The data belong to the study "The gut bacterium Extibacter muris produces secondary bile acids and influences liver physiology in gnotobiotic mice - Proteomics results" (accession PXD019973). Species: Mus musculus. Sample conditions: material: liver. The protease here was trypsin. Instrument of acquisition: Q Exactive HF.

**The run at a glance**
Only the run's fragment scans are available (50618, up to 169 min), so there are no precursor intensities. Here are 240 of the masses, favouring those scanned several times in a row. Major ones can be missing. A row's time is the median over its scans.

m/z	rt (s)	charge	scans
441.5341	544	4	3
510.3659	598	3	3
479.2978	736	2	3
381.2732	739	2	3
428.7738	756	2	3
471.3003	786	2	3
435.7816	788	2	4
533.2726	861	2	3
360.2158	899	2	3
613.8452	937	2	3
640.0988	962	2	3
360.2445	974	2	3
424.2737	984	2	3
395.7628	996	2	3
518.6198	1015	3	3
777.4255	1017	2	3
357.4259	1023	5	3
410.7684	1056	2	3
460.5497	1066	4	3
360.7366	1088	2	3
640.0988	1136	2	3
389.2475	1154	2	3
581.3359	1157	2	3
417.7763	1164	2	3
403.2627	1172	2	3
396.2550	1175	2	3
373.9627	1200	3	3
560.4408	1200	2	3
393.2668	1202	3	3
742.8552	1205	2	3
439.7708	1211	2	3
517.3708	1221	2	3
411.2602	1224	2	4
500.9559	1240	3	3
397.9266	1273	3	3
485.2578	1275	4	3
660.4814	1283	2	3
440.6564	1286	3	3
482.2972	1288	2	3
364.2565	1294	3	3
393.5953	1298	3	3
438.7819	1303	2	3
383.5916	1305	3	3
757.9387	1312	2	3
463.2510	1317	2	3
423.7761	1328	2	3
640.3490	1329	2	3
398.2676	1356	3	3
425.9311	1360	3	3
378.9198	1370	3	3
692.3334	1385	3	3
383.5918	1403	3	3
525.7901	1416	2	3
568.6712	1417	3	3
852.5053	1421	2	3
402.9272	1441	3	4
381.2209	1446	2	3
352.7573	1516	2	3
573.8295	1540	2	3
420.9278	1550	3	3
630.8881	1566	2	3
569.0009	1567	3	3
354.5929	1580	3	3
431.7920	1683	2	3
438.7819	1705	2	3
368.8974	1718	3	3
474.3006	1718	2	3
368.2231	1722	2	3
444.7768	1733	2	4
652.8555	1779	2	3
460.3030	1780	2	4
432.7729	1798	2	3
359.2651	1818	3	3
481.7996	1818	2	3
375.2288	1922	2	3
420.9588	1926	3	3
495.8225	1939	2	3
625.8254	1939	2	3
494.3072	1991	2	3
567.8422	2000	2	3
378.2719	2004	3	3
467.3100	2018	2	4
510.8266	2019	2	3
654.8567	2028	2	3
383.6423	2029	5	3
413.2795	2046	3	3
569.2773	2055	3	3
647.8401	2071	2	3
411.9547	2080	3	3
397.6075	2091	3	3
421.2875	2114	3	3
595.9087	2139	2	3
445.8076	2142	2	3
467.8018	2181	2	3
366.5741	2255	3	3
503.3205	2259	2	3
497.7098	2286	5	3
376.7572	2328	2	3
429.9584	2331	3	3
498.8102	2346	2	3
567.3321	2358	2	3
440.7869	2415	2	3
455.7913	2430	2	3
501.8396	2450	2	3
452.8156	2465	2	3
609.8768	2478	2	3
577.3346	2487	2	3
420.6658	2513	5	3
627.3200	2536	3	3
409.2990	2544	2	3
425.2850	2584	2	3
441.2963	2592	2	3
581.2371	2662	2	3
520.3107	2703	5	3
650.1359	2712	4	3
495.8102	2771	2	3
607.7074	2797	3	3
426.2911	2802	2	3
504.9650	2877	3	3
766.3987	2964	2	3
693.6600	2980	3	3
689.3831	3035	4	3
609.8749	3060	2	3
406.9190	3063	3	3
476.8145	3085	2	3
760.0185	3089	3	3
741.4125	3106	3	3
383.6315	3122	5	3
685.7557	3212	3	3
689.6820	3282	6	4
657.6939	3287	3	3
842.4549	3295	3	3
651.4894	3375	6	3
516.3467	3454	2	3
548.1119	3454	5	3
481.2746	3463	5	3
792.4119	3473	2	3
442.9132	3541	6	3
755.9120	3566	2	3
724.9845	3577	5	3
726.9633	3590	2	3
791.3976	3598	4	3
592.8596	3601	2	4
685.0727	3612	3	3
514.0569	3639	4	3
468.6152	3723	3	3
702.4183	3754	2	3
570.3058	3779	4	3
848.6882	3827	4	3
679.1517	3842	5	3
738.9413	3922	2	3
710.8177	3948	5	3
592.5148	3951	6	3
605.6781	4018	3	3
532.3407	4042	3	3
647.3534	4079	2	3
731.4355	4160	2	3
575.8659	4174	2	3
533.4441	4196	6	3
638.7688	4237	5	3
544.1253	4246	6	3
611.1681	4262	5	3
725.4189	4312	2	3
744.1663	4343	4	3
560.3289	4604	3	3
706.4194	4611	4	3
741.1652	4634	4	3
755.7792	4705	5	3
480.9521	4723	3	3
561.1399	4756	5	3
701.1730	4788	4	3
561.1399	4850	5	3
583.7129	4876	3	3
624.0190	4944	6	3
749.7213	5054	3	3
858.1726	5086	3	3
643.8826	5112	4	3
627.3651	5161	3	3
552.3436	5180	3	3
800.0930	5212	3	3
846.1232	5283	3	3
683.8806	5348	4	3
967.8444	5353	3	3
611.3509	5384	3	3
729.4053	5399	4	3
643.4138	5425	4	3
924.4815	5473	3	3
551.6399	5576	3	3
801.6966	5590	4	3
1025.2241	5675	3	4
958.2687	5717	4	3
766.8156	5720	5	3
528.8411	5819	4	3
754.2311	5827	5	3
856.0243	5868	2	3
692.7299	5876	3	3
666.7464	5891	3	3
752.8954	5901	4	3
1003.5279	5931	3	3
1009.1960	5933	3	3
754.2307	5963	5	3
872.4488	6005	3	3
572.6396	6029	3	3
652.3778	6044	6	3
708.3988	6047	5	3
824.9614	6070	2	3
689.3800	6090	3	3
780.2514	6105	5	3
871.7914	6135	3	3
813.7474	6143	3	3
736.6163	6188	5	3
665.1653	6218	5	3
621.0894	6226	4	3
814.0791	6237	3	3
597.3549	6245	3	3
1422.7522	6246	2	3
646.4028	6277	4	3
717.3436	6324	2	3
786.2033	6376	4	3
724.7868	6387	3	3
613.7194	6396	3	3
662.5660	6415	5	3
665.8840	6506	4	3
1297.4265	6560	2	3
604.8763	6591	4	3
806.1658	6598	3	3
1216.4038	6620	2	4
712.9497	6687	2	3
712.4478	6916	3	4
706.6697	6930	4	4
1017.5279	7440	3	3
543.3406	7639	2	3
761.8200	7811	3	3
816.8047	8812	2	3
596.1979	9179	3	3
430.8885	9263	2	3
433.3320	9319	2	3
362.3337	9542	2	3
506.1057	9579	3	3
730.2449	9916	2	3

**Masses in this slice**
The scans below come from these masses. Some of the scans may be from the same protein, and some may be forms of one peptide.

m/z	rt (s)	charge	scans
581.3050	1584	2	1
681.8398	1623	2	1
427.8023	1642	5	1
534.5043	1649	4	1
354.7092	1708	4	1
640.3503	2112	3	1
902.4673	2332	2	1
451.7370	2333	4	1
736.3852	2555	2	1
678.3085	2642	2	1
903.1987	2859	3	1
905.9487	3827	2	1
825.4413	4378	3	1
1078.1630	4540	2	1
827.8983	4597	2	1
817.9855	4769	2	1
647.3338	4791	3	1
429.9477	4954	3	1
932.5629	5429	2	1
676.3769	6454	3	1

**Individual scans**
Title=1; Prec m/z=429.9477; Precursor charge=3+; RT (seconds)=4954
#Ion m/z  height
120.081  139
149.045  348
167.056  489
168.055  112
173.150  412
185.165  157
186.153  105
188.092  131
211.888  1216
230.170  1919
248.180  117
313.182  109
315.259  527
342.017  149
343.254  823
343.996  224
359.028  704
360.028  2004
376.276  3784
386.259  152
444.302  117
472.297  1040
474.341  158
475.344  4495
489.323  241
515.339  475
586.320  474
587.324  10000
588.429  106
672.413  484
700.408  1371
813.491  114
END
Fragment annotation: 230.17: cleaved tag, 315.26: a1, 343.25: b1, 376.28: y1, 444.30: a2, 472.30: b2, 475.34: y2, 587.32: b3, 588.43: y3, 672.41: a4, 700.41: b4, 813.49: b5
Proposed peptides:
1. [TMT6plex]-LEDLIVK[TMT6plex] (prob. 0.99)

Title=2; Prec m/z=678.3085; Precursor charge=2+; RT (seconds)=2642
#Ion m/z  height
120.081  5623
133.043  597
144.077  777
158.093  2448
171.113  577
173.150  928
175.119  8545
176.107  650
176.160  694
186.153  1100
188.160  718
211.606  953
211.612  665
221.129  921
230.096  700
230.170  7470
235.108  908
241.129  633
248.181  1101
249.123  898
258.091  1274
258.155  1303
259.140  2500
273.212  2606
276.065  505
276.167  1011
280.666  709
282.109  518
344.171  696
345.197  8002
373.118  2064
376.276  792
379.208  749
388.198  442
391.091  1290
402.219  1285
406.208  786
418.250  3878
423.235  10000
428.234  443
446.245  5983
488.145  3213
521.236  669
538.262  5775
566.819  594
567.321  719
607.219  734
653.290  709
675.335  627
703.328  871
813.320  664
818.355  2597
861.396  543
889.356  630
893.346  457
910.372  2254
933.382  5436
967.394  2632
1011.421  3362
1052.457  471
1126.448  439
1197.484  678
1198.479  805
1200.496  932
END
Fragment annotation: 120.08: immonium F, 133.04: immonium C(cam), 158.09: y1-NH3, 175.12: y1, 221.13: internal-FT-CO, 230.10: internal-PC[Carbamidomethyl]-CO, 230.17: cleaved tag, 249.12: internal-FT, 258.09: internal-PC[Carbamidomethyl], 258.16: y2-H2O, 259.14: y2-NH3, 276.07: internal-C[Carbamidomethyl]D, 276.17: y2, 345.20: b1, 373.12: internal-PC[Carbamidomethyl]D, 391.09: internal-C[Carbamidomethyl]DD, 406.21: y3-NH3, 418.25: a2, 423.24: y3, 428.23: b2-H2O, 446.25: b2, 488.15: internal-PC[Carbamidomethyl]DD, 521.24: y4-NH3, 538.26: y4, 653.29: y5, 675.34: a4, 703.33: b4, 813.32: y6, 818.36: b5, 893.35: y7-NH3, 910.37: y7, 933.38: b6, 1011.42: y8
Proposed peptides:
1. [TMT6plex]-DTPC[Carbamidomethyl]DDFTR (prob. 0.99)

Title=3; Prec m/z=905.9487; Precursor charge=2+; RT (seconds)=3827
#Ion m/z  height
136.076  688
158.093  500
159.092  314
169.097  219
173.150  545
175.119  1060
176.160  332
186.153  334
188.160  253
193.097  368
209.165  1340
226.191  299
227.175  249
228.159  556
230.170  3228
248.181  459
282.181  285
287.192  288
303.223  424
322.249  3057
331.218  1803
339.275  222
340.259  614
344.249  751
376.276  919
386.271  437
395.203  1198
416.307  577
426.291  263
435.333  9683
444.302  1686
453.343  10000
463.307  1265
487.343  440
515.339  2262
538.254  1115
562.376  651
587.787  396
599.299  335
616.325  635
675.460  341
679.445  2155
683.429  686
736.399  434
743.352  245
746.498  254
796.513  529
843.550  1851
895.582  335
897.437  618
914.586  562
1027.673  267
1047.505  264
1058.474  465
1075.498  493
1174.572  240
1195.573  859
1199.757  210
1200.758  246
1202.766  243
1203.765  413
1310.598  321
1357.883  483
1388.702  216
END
Fragment annotation: 136.08: immonium Y, 158.09: y1-NH3, 159.09: immonium W, 175.12: y1, 230.17: cleaved tag, 386.27: b1, 395.20: y3, 538.25: b7(2+), 587.79: b8(2+), 599.30: b3-NH3, 616.33: b3, 736.40: y6, 743.35: b5-NH3, 897.44: p-NH3(2+), 1047.51: a7, 1058.47: b7-NH3, 1075.50: b7, 1174.57: b8, 1195.57: y10, 1310.60: y11
Proposed peptides:
1. [TMT6plex]-RDDGSWEVIEGYR (prob. 0.99)

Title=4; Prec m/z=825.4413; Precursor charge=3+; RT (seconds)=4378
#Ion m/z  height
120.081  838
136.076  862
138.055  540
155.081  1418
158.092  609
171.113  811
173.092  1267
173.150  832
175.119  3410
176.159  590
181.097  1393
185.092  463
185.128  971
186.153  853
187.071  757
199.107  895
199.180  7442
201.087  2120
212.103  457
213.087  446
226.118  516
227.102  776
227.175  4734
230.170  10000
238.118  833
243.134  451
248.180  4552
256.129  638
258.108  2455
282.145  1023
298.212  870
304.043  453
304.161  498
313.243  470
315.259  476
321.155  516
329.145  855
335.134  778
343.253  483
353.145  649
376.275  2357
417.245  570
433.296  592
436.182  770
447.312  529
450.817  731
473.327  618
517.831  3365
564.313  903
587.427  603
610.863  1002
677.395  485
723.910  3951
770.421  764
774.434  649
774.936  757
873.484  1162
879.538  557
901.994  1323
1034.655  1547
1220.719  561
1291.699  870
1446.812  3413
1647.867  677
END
Fragment annotation: 120.08: immonium F, 158.09: y1-NH3, 175.12: y1, 230.17: cleaved tag, 238.12: internal-GPT-H2O, 256.13: internal-GPT, 258.11: internal-EGA, 304.16: y2, 417.25: y3, 517.83: y6(2+), 564.31: y4, 610.86: y8(2+), 677.40: y5, 723.91: y10(2+), 770.42: internal-PEADK[TMT6plex], 774.43: y11(2+), 774.94: y11(2+)+i, 873.48: y13(2+), 901.99: y14(2+), 1034.66: y6, 1220.72: y8, 1446.81: y10
Proposed peptides:
1. [TMT6plex]-AEGANGPTTPEADK[TMT6plex]IFLER (prob. 0.90)

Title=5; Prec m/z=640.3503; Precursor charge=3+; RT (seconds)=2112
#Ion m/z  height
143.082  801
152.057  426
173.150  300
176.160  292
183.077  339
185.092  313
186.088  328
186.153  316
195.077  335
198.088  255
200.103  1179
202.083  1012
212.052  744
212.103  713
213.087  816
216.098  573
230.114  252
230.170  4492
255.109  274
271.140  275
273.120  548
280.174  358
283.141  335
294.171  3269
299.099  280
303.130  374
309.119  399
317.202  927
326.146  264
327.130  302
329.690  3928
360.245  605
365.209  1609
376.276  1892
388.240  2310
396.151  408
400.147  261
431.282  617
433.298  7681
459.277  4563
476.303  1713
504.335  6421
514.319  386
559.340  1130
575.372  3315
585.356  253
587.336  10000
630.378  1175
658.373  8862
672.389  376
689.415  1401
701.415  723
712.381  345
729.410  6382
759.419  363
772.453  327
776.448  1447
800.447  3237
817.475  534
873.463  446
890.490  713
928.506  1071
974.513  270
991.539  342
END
Fragment annotation: 143.08: internal-AA, 186.09: internal-NA, 198.09: internal-TN-H2O, 200.10: internal-AQ, 202.08: internal-NS, 212.10: internal-QT-H2O, 216.10: internal-TN, 230.11: internal-QT, 230.17: cleaved tag, 255.11: internal-SNA-H2O, 271.14: internal-AAQ, 273.12: internal-SNA, 303.13: internal-TNS, 317.20: b1, 360.25: a2, 376.28: y1, 388.24: b2, 431.28: a3, 433.30: y2, 459.28: b3, 504.34: y3, 559.34: a4, 575.37: y4, 587.34: b4, 630.38: a5, 658.37: b5, 672.39: y5-NH3, 689.42: y5, 701.42: a6, 712.38: b6-NH3, 729.41: b6, 759.42: y6-NH3, 772.45: a7, 776.45: y6, 800.45: b7, 873.46: y7-NH3, 890.49: y7, 928.51: b8, 974.51: y8-NH3, 991.54: y8
Proposed peptides:
1. [TMT6plex]-SAAQAAAQTNSNAAGK[TMT6plex] (prob. 0.99)

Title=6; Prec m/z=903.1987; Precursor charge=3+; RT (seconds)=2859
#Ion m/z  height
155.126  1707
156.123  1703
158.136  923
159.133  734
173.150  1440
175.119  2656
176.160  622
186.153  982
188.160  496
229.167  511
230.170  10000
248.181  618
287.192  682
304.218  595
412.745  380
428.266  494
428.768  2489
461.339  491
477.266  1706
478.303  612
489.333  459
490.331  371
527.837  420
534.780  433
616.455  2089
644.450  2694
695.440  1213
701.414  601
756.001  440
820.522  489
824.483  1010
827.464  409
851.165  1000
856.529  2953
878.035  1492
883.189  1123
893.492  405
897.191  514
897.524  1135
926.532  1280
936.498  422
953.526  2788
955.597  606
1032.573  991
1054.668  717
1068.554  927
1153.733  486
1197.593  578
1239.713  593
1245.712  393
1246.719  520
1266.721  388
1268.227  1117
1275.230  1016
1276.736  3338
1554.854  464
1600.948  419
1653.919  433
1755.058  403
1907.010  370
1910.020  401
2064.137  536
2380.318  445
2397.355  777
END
Fragment annotation: 175.12: y1, 230.17: cleaved tag, 287.19: b1, 412.75: y4(2+), 428.77: b4(2+), 477.27: y5(2+), 478.30: b5(2+), 527.84: b6(2+), 534.78: y6(2+), 616.46: a2, 644.45: b2, 695.44: y3, 756.00: b8(2+), 820.52: b9(2+), 824.48: y4, 827.46: y9(2+), 856.53: b4, 878.04: b10(2+), 897.19: p-H2O(3+), 897.52: p-NH3(3+), 926.53: y11(2+), 936.50: y5-NH3, 953.53: y5, 955.60: b5, 1032.57: y13(2+), 1054.67: b6, 1068.55: y6, 1153.73: b7, 1197.59: y7, 1554.85: y8, 1653.92: y9, 1755.06: b10, 2064.14: y13
Proposed peptides:
1. [TMT6plex]-GK[TMT6plex]PDVVVK[TMT6plex]EDEEYK[TMT6plex]R (prob. 0.99)

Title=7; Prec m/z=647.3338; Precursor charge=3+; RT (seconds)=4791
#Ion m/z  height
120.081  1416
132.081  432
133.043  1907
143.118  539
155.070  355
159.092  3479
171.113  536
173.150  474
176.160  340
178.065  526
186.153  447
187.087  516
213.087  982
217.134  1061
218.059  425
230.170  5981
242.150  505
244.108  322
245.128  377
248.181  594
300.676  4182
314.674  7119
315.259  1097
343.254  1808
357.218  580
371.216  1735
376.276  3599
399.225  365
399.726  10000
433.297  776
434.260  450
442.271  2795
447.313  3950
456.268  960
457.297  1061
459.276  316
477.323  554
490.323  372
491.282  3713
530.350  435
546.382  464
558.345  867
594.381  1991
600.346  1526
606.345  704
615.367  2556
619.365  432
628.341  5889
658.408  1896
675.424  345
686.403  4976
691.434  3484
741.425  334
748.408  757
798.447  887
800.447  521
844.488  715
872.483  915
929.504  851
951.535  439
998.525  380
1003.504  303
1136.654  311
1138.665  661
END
Fragment annotation: 120.08: immonium F, 133.04: immonium C(cam), 159.09: immonium W, 230.17: cleaved tag, 315.26: a1, 343.25: b1, 376.28: y1, 447.31: y2, 457.30: b2, 530.35: a3, 558.35: b3, 594.38: y3, 615.37: b4, 658.41: a5, 686.40: b5, 691.43: y4, 844.49: a6, 872.48: b6, 929.50: b7
Proposed peptides:
1. [TMT6plex]-LNTGAWGC[Carbamidomethyl]C[Carbamidomethyl]PFAK[TMT6plex] (prob. 0.99)
Probably mixed in: [TMT6plex]-LFEELGK[TMT6plex], charge 2, m/z 647.39; its peaks: 433.30: y2, 490.32: b2, 546.38: y3, 619.37: b3, 675.42: y4, 748.41: b4, 951.54: y6

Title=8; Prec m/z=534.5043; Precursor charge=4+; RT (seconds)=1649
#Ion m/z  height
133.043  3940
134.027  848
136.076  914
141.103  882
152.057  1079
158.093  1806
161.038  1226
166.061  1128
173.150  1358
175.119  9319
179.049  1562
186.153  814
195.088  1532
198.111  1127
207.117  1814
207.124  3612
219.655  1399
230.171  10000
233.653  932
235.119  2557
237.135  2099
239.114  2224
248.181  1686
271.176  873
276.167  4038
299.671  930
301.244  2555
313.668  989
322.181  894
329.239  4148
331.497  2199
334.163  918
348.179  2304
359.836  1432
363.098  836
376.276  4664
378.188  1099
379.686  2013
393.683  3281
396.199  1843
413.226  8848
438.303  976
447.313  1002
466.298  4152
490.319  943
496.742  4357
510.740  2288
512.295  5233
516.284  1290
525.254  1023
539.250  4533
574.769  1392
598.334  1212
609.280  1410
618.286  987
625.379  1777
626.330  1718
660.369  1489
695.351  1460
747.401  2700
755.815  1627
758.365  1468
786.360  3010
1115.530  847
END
Fragment annotation: 133.04: immonium C(cam), 158.09: y1-NH3, 175.12: y1, 195.09: internal-HG, 198.11: y3-H2O(2+), 207.12: y3(2+), 207.12: internal-PH-CO, 230.17: cleaved tag, 233.65: b2(2+), 235.12: internal-PH, 237.14: internal-VH, 239.11: internal-HT, 276.17: y2, 301.24: a1, 313.67: b3(2+), 329.24: b1, 359.84: b7(3+), 363.10: internal-SC[Carbamidomethyl]D, 393.68: b4(2+), 396.20: y3-NH3, 413.23: y3, 438.30: a2, 466.30: b2, 510.74: b6(2+), 512.30: y4, 539.25: b7(2+), 574.77: b8(2+), 598.33: a3, 609.28: b9-H2O(2+), 618.29: b9(2+), 625.38: y5, 626.33: b3, 755.82: b11(2+), 758.37: a4, 786.36: b4, 1115.53: y10
Proposed peptides:
1. [TMT6plex]-VHC[Carbamidomethyl]C[Carbamidomethyl]PHGASC[Carbamidomethyl]DLVHTR (prob. 0.99)

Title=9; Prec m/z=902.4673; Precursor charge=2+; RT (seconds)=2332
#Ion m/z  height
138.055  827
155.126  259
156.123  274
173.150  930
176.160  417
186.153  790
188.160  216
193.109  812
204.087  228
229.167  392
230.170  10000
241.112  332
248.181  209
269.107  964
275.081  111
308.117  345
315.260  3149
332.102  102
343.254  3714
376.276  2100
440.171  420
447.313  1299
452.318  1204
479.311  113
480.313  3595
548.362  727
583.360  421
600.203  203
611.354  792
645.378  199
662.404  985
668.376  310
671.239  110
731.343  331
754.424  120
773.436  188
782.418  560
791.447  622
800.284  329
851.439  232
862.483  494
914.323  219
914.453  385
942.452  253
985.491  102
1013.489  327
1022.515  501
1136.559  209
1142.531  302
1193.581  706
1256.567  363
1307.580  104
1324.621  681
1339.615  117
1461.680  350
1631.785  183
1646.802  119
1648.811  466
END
Fragment annotation: 230.17: cleaved tag, 241.11: internal-HM-CO, 269.11: internal-HM, 275.08: internal-NC[Carbamidomethyl], 315.26: a1, 332.10: internal-GNC[Carbamidomethyl], 343.25: b1, 376.28: y1, 440.17: internal-HMGN, 447.31: y2, 452.32: a2, 480.31: b2, 548.36: y3, 583.36: a3, 611.35: b3, 645.38: y4-NH3, 662.40: y4, 668.38: b4, 731.34: y11(2+), 754.42: a5, 773.44: y5-H2O, 782.42: b5, 791.45: y5, 862.48: y6, 914.45: a6, 942.45: b6, 985.49: a7, 1013.49: b7, 1022.52: y7, 1136.56: y8, 1142.53: b8, 1193.58: y9, 1256.57: b9, 1324.62: y10, 1339.62: b10-H2O, 1461.68: y11
Proposed peptides:
1. [TMT6plex]-IHMGNC[Carbamidomethyl]AENTAK[TMT6plex] (prob. 0.99)

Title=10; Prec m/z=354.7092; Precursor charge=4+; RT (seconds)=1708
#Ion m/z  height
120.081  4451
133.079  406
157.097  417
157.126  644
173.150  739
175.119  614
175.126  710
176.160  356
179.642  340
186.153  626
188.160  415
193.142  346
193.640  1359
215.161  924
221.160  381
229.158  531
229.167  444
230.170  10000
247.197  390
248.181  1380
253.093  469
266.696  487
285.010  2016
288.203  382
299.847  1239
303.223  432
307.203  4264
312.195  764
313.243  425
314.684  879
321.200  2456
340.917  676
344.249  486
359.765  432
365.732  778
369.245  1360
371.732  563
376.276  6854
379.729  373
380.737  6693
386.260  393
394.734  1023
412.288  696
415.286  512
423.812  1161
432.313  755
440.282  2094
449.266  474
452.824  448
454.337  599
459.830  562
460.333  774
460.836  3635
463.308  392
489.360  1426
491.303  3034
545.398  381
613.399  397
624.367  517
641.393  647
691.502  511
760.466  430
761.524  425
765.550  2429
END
Fragment annotation: 120.08: immonium F, 193.64: b1(2+), 229.16: b2(2+), 230.17: cleaved tag, 312.20: b4-H2O(2+), 314.68: y3(2+), 321.20: b4(2+), 376.28: y1, 394.73: b5(2+), 440.28: b2-NH3, 491.30: y2, 613.40: a4, 624.37: b4-NH3, 641.39: b4
Proposed peptides:
1. [TMT6plex]-RAPSFHDK[TMT6plex] (prob. 0.99)

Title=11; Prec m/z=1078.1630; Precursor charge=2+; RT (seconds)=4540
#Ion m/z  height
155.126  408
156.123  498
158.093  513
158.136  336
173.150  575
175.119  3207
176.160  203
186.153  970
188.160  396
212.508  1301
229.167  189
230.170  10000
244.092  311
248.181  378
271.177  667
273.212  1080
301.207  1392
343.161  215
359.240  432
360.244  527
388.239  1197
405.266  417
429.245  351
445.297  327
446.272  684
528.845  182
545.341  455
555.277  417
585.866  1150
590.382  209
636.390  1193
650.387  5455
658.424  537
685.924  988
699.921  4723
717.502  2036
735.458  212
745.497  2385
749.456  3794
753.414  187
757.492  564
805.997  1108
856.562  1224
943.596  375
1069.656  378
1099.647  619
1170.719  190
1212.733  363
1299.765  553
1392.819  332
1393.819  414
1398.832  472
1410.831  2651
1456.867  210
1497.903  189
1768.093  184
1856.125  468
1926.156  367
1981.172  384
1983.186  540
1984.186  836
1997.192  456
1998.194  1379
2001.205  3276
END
Fragment annotation: 158.09: y1-NH3, 175.12: y1, 230.17: cleaved tag, 244.09: internal-NE, 271.18: y2-NH3, 273.21: a1, 301.21: b1, 343.16: internal-NEV, 359.24: y3, 360.24: a2, 388.24: b2, 429.25: y4-NH3, 445.30: internal-SK[TMT6plex], 446.27: y4, 545.34: y5, 555.28: internal-PTLNE, 650.39: b8(2+), 658.42: y6, 699.92: b9(2+), 717.50: a3, 745.50: b3, 749.46: b10(2+), 757.49: y7, 806.00: b11(2+), 856.56: y8, 943.60: b5, 1069.66: p-NH3(2+), 1099.65: y10, 1170.72: b7, 1212.73: y11, 1299.77: b8, 1392.82: y13-H2O, 1393.82: y13-H2O+i, 1398.83: b9, 1410.83: y13, 1497.90: b10, 1768.09: y14
Proposed peptides:
1. [TMT6plex]-ASK[TMT6plex]PTLNEVVIVSAIR (prob. 0.99)

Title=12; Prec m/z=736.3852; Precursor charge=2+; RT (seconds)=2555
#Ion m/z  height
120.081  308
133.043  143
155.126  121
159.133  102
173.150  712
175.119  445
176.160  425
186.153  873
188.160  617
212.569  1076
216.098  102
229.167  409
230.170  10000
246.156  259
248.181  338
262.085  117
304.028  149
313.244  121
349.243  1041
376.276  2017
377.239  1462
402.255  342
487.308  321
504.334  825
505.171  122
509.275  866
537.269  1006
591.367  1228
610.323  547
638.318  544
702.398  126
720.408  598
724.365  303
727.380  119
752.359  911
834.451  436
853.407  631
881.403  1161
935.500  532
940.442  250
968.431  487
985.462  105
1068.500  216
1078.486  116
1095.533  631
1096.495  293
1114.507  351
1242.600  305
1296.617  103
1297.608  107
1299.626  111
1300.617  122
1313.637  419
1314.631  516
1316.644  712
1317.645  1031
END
Fragment annotation: 120.08: immonium F, 133.04: immonium C(cam), 216.10: internal-TN, 230.17: cleaved tag, 262.09: internal-C[Carbamidomethyl]T, 349.24: a1, 376.28: y1, 377.24: b1, 487.31: y2-NH3, 504.33: y2, 505.17: internal-C[Carbamidomethyl]TNE, 509.28: a2, 537.27: b2, 591.37: y3, 610.32: a3, 638.32: b3, 702.40: y4-H2O, 720.41: y4, 724.37: a4, 727.38: p-H2O(2+), 752.36: b4, 834.45: y5, 853.41: a5, 881.40: b5, 935.50: y6, 940.44: a6, 968.43: b6, 1068.50: a7, 1078.49: b7-H2O, 1095.53: y7, 1096.50: b7
Proposed peptides:
1. [TMT6plex]-FC[Carbamidomethyl]TNESQK[TMT6plex] (prob. 0.99)

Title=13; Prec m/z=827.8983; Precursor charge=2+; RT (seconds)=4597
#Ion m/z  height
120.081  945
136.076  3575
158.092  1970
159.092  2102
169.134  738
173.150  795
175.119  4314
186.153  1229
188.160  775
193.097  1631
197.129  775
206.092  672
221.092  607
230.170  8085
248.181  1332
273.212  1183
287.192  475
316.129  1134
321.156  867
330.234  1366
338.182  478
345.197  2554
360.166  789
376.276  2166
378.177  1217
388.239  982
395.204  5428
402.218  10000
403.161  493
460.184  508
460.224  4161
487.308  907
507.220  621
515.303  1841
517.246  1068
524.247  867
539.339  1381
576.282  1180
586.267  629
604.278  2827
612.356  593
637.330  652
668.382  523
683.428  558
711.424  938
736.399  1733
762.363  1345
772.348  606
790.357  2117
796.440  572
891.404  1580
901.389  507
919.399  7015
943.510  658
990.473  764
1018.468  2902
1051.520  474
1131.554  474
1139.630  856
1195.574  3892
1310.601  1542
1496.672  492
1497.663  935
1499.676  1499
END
Compared with scan 3, the neutral mass is about 156.10 Da lighter. The peaks in common include scan 3's y1, y3, y6, y10 and y11. Moved by the same mass: that scan's b3 to 460.22 (b2 here), b7 to 919.40 (b6 here), b8 to 1018.47 (b7 here).
Fragment annotation: 136.08: immonium Y, 158.09: y1-NH3, 159.09: immonium W, 175.12: y1, 193.10: internal-GY-CO, 221.09: internal-GY, 230.17: cleaved tag, 316.13: internal-WE, 321.16: y2-NH3, 338.18: y2, 345.20: b1, 378.18: y3-NH3, 395.20: y3, 403.16: internal-SWE, 460.18: internal-GSWE, 460.22: b2, 507.22: y4-NH3, 517.25: b3, 524.25: y4, 576.28: a4, 586.27: b4-H2O, 604.28: b4, 637.33: y5, 736.40: y6, 762.36: a5, 772.35: b5-H2O, 790.36: b5, 891.40: a6, 901.39: b6-H2O, 919.40: b6, 990.47: a7, 1018.47: b7, 1051.52: y8, 1131.55: b8, 1195.57: y10, 1310.60: y11
Proposed peptides:
1. [TMT6plex]-DDGSWEVIEGYR (prob. 0.99)

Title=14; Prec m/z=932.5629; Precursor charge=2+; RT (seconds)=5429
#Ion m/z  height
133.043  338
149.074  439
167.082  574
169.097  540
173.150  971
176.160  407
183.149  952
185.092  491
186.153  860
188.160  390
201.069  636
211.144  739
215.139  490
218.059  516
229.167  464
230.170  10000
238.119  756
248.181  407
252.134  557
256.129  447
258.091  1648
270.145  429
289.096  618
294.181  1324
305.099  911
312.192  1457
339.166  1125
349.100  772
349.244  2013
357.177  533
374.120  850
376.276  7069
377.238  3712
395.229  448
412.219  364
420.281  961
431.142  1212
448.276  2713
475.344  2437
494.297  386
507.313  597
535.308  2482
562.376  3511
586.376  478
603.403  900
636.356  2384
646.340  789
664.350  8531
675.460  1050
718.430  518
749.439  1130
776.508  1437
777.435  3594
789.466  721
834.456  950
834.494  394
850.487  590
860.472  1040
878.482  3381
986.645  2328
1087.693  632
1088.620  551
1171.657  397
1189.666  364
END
Fragment annotation: 183.15: internal-PI-CO, 211.14: internal-PI, 215.14: internal-IT, 230.17: cleaved tag, 294.18: internal-ITP-H2O, 312.19: internal-ITP, 349.24: a1, 376.28: y1, 377.24: b1, 420.28: a2, 448.28: b2, 475.34: y2, 507.31: a3, 535.31: b3, 562.38: y3, 636.36: a4, 646.34: b4-H2O, 664.35: b4, 675.46: y4, 749.44: a5, 776.51: y5, 777.44: b5, 850.49: a6, 860.47: b6-H2O, 878.48: b6, 986.65: y7, 1087.69: y8, 1088.62: b8, 1171.66: b9-H2O, 1189.67: b9
Proposed peptides:
1. [TMT6plex]-FASEITPITISVK[TMT6plex] (prob. 0.99)

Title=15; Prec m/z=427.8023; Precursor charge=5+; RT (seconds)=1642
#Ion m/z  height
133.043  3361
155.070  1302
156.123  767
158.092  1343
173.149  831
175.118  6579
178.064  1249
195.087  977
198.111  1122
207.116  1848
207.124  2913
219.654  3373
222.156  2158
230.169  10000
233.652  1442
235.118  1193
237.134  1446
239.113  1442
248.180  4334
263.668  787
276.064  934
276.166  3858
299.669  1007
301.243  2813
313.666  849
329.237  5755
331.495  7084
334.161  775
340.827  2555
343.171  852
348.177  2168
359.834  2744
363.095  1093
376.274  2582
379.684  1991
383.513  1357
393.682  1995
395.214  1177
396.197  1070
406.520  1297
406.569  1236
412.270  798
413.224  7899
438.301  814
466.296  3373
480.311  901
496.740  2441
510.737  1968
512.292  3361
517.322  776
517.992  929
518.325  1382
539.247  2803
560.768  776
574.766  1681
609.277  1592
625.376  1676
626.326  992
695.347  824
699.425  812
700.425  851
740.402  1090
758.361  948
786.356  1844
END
The same neutral mass as scan 8, at another charge and at about the same time. Recurring here: scan 8's b7(3+), b8(2+), y1, y2, y3, y3(2+), y4 and y5.
Fragment annotation: 133.04: immonium C(cam), 158.09: y1-NH3, 175.12: y1, 195.09: internal-HG, 198.11: y3-H2O(2+), 207.12: y3(2+), 207.12: internal-PH-CO, 230.17: cleaved tag, 233.65: b2(2+), 235.12: internal-PH, 237.13: internal-VH, 239.11: internal-HT, 276.06: internal-C[Carbamidomethyl]D, 276.17: y2, 301.24: a1, 313.67: b3(2+), 329.24: b1, 340.83: b6(3+), 359.83: b7(3+), 363.10: internal-SC[Carbamidomethyl]D, 383.51: b8(3+), 393.68: b4(2+), 395.21: y3-H2O, 396.20: y3-NH3, 413.22: y3, 438.30: a2, 466.30: b2, 510.74: b6(2+), 512.29: y4, 539.25: b7(2+), 574.77: b8(2+), 609.28: b9-H2O(2+), 625.38: y5, 626.33: b3, 740.40: y6, 758.36: a4, 786.36: b4
Proposed peptides:
1. [TMT6plex]-VHC[Carbamidomethyl]C[Carbamidomethyl]PHGASC[Carbamidomethyl]DLVHTR (prob. 0.99)

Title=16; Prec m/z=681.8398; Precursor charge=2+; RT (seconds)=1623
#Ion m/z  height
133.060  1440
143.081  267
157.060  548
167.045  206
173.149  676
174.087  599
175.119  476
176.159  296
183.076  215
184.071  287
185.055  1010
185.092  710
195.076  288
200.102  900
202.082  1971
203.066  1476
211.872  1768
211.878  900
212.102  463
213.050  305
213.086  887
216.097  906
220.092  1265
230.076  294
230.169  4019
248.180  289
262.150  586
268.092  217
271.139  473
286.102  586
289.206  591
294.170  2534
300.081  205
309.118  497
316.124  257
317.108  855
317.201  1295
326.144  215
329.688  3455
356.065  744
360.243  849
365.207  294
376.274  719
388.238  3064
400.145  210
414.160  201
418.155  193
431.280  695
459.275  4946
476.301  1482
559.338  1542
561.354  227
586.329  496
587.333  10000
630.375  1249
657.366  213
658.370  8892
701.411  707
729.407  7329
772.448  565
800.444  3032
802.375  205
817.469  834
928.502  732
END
Against scan 5, the neutral mass is about 556.36 Da lighter. Recurring here: scan 5's b1, b2, b3, b4, b5, b6, b7 and b8.
Fragment annotation: 133.06: y1, 143.08: internal-AA, 200.10: internal-AQ, 202.08: y2-H2O, 203.07: y2-NH3, 216.10: internal-TN, 220.09: y2, 230.17: cleaved tag, 271.14: internal-AAQ, 289.21: a1, 316.12: y3-H2O, 317.11: y3-NH3, 317.20: b1, 360.24: a2, 388.24: b2, 418.16: y4-NH3, 431.28: a3, 459.28: b3, 559.34: a4, 587.33: b4, 630.38: a5, 658.37: b5, 701.41: a6, 729.41: b6, 772.45: a7, 800.44: b7, 928.50: b8
Proposed peptides:
1. [TMT6plex]-SAAQAAAQTNSN (prob. 0.90)

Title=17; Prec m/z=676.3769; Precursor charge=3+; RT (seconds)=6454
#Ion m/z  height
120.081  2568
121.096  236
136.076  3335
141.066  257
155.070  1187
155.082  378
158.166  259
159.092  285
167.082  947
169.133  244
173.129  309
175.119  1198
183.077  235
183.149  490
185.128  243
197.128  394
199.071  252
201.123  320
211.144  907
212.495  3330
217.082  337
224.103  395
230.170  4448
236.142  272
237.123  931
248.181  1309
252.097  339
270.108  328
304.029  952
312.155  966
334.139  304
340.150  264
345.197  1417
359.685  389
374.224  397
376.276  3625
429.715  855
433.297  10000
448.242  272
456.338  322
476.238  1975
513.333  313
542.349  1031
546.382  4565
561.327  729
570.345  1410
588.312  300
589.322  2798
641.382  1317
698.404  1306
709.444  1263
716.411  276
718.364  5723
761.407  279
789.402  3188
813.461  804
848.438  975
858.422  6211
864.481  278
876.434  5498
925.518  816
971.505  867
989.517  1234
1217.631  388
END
Fragment annotation: 136.08: immonium Y, 173.13: internal-SI-CO, 199.07: internal-DT-H2O, 201.12: internal-SI, 217.08: internal-DT, 230.17: cleaved tag, 345.20: b1, 376.28: y1, 433.30: y2, 448.24: a2, 476.24: b2, 546.38: y3, 561.33: a3, 589.32: b3, 709.44: y4, 718.36: b4, 761.41: a5, 789.40: b5, 848.44: a6, 858.42: b6-H2O, 876.43: b6, 925.52: y6, 971.51: b7-H2O, 989.52: b7, 1217.63: b9
Proposed peptides:
1. [TMT6plex]-DMLEASILDTYLGK[TMT6plex] (prob. 0.99)

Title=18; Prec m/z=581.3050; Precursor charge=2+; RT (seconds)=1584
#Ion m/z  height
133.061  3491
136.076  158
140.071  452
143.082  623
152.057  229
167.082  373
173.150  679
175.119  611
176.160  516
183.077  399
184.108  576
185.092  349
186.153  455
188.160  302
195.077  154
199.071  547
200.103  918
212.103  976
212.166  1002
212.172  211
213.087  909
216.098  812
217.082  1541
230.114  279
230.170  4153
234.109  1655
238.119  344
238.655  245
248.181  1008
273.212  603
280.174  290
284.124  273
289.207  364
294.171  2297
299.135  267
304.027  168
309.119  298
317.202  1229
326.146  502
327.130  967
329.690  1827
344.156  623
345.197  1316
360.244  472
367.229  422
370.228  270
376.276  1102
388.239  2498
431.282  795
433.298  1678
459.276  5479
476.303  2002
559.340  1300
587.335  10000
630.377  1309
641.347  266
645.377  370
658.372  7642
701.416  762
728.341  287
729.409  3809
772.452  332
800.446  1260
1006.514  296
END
Compared with scan 16, this peptide measures about 201.07 Da lighter. Shared peaks include that scan's b1, b2, b3, b4, b5, b6, b7 and y1.
Fragment annotation: 133.06: y1, 143.08: internal-AA, 200.10: internal-AQ, 212.10: internal-QT-H2O, 216.10: y2-H2O, 217.08: y2-NH3, 230.11: internal-QT, 230.17: cleaved tag, 234.11: y2, 289.21: a1, 317.20: b1, 344.16: y3-H2O, 360.24: a2, 370.23: b2-H2O, 388.24: b2, 431.28: a3, 459.28: b3, 559.34: a4, 587.34: b4, 630.38: a5, 641.35: b5-NH3, 658.37: b5, 701.42: a6, 729.41: b6, 772.45: a7, 800.45: b7
Proposed peptides:
1. [TMT6plex]-SAAQAAAQTN (prob. 0.99)

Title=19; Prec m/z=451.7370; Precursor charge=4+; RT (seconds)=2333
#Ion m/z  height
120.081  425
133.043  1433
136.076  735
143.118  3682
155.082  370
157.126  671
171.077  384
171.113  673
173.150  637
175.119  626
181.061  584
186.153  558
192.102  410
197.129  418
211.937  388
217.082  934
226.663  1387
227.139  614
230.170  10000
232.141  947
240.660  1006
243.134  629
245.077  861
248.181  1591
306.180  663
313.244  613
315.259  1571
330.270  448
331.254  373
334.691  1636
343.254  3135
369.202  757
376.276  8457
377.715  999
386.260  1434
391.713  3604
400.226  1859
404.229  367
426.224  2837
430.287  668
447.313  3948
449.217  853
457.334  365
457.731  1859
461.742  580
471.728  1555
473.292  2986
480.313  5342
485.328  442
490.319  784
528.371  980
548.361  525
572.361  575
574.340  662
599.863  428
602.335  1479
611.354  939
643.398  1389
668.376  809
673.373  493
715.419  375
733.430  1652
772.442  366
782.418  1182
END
Same neutral mass as scan 9, in a different charge state and at about the same time. The peaks in common include scan 9's b1, b2, b3, b4, b5, y1, y2 and y3.
Fragment annotation: 133.04: immonium C(cam), 230.17: cleaved tag, 240.66: b2(2+), 306.18: b3(2+), 315.26: a1, 334.69: b4(2+), 343.25: b1, 376.28: y1, 391.71: b5(2+), 430.29: y2-NH3, 447.31: y2, 471.73: b6(2+), 480.31: b2, 548.36: y3, 611.35: b3, 668.38: b4, 782.42: b5
Proposed peptides:
1. [TMT6plex]-IHMGNC[Carbamidomethyl]AENTAK[TMT6plex] (prob. 0.99)

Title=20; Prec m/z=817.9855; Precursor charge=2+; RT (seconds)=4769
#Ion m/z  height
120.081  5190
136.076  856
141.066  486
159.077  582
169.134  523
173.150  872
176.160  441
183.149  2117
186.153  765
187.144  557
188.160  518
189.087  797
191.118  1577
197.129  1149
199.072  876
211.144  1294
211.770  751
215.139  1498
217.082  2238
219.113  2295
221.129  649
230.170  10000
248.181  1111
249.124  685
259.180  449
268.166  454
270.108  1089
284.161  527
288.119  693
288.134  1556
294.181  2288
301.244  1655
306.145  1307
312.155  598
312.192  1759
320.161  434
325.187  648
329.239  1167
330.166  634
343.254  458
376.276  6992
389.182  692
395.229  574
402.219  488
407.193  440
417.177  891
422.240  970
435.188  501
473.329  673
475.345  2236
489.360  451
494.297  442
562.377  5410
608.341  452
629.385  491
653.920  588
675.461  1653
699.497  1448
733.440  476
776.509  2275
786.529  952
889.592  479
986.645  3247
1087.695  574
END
Compared with scan 14, this peptide measures about 229.15 Da lighter. Recurring here: that scan's y1, y2, y3, y4, y5, y7 and y8. Moved by the same mass: that scan's b3 to 306.15, b4 to 435.19.
Fragment annotation: 120.08: immonium F, 141.07: internal-AS-H2O, 159.08: internal-AS, 183.15: internal-PI-CO, 187.14: internal-IT-CO, 189.09: internal-SE-CO, 191.12: a2, 197.13: internal-IT-H2O, 199.07: internal-SE-H2O, 211.14: internal-PI, 215.14: internal-IT, 217.08: internal-SE, 219.11: b2, 230.17: cleaved tag, 270.11: internal-ASE-H2O, 288.12: internal-ASE, 288.13: b3-H2O, 294.18: internal-ITP-H2O, 306.15: b3, 312.16: internal-SEI-H2O, 312.19: internal-ITP, 330.17: internal-SEI, 376.28: y1, 407.19: a4, 417.18: b4-H2O, 435.19: b4, 475.35: y2, 562.38: y3, 675.46: y4, 776.51: y5, 889.59: y6, 986.65: y7, 1087.70: y8
Proposed peptides:
1. FASEITPITISVK[TMT6plex] (prob. 0.99)

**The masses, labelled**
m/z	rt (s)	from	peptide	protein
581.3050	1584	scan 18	[TMT6plex]-SAAQAAAQTN	Serbp1
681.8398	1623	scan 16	[TMT6plex]-SAAQAAAQTNSN	Serbp1
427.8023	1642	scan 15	[TMT6plex]-VHC[Carbamidomethyl]C[Carbamidomethyl]PHGASC[Carbamidomethyl]DLVHTR	Grn
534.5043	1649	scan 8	[TMT6plex]-VHC[Carbamidomethyl]C[Carbamidomethyl]PHGASC[Carbamidomethyl]DLVHTR	Grn
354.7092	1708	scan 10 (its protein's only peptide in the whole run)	[TMT6plex]-RAPSFHDK[TMT6plex]	Cox7b (rests on one peptide)
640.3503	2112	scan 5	[TMT6plex]-SAAQAAAQTNSNAAGK[TMT6plex]	Serbp1
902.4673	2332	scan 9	[TMT6plex]-IHMGNC[Carbamidomethyl]AENTAK[TMT6plex]	Acat1
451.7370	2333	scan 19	[TMT6plex]-IHMGNC[Carbamidomethyl]AENTAK[TMT6plex]	Acat1
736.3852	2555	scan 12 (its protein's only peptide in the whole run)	[TMT6plex]-FC[Carbamidomethyl]TNESQK[TMT6plex]	Lhpp (rests on one peptide)
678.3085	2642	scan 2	[TMT6plex]-DTPC[Carbamidomethyl]DDFTR	Grn
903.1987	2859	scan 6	[TMT6plex]-GK[TMT6plex]PDVVVK[TMT6plex]EDEEYK[TMT6plex]R	Acat1
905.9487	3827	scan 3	[TMT6plex]-RDDGSWEVIEGYR	Glud1
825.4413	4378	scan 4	[TMT6plex]-AEGANGPTTPEADK[TMT6plex]IFLER	Glud1
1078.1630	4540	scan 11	[TMT6plex]-ASK[TMT6plex]PTLNEVVIVSAIR	Acat1
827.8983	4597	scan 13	[TMT6plex]-DDGSWEVIEGYR	Glud1
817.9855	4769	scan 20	FASEITPITISVK[TMT6plex]	Acat1
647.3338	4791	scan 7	[TMT6plex]-LNTGAWGC[Carbamidomethyl]C[Carbamidomethyl]PFAK[TMT6plex]	Grn
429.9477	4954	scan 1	[TMT6plex]-LEDLIVK[TMT6plex]	Acat1
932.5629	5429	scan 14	[TMT6plex]-FASEITPITISVK[TMT6plex]	Acat1
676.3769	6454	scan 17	[TMT6plex]-DMLEASILDTYLGK[TMT6plex]	Cct8

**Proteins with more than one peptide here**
- Scans 1, 6, 9, 11, 14, 19 and 20: 5 peptides of Acetyl-CoA acetyltransferase, mitochondrial (Acat1, Q8QZT1). These scans cover residues 31-46, 172-178, 188-199 and 228-255 of its 424 residues.
- Scans 2, 7, 8 and 15: 3 peptides of Progranulin (Grn, P28798). These scans cover residues 161-176, 297-309 and 361-369 of its 589 residues.
- Scans 3, 4 and 13: 3 peptides of Glutamate dehydrogenase 1, mitochondrial (Glud1, P26443). These scans cover residues 124-136 and 402-420 of its 558 residues.
- Scans 5, 16 and 18: 3 peptides of SERPINE1 mRNA-binding protein 1 (Serbp1, Q9CY58). These scans cover residues 53-68 of its 407 residues.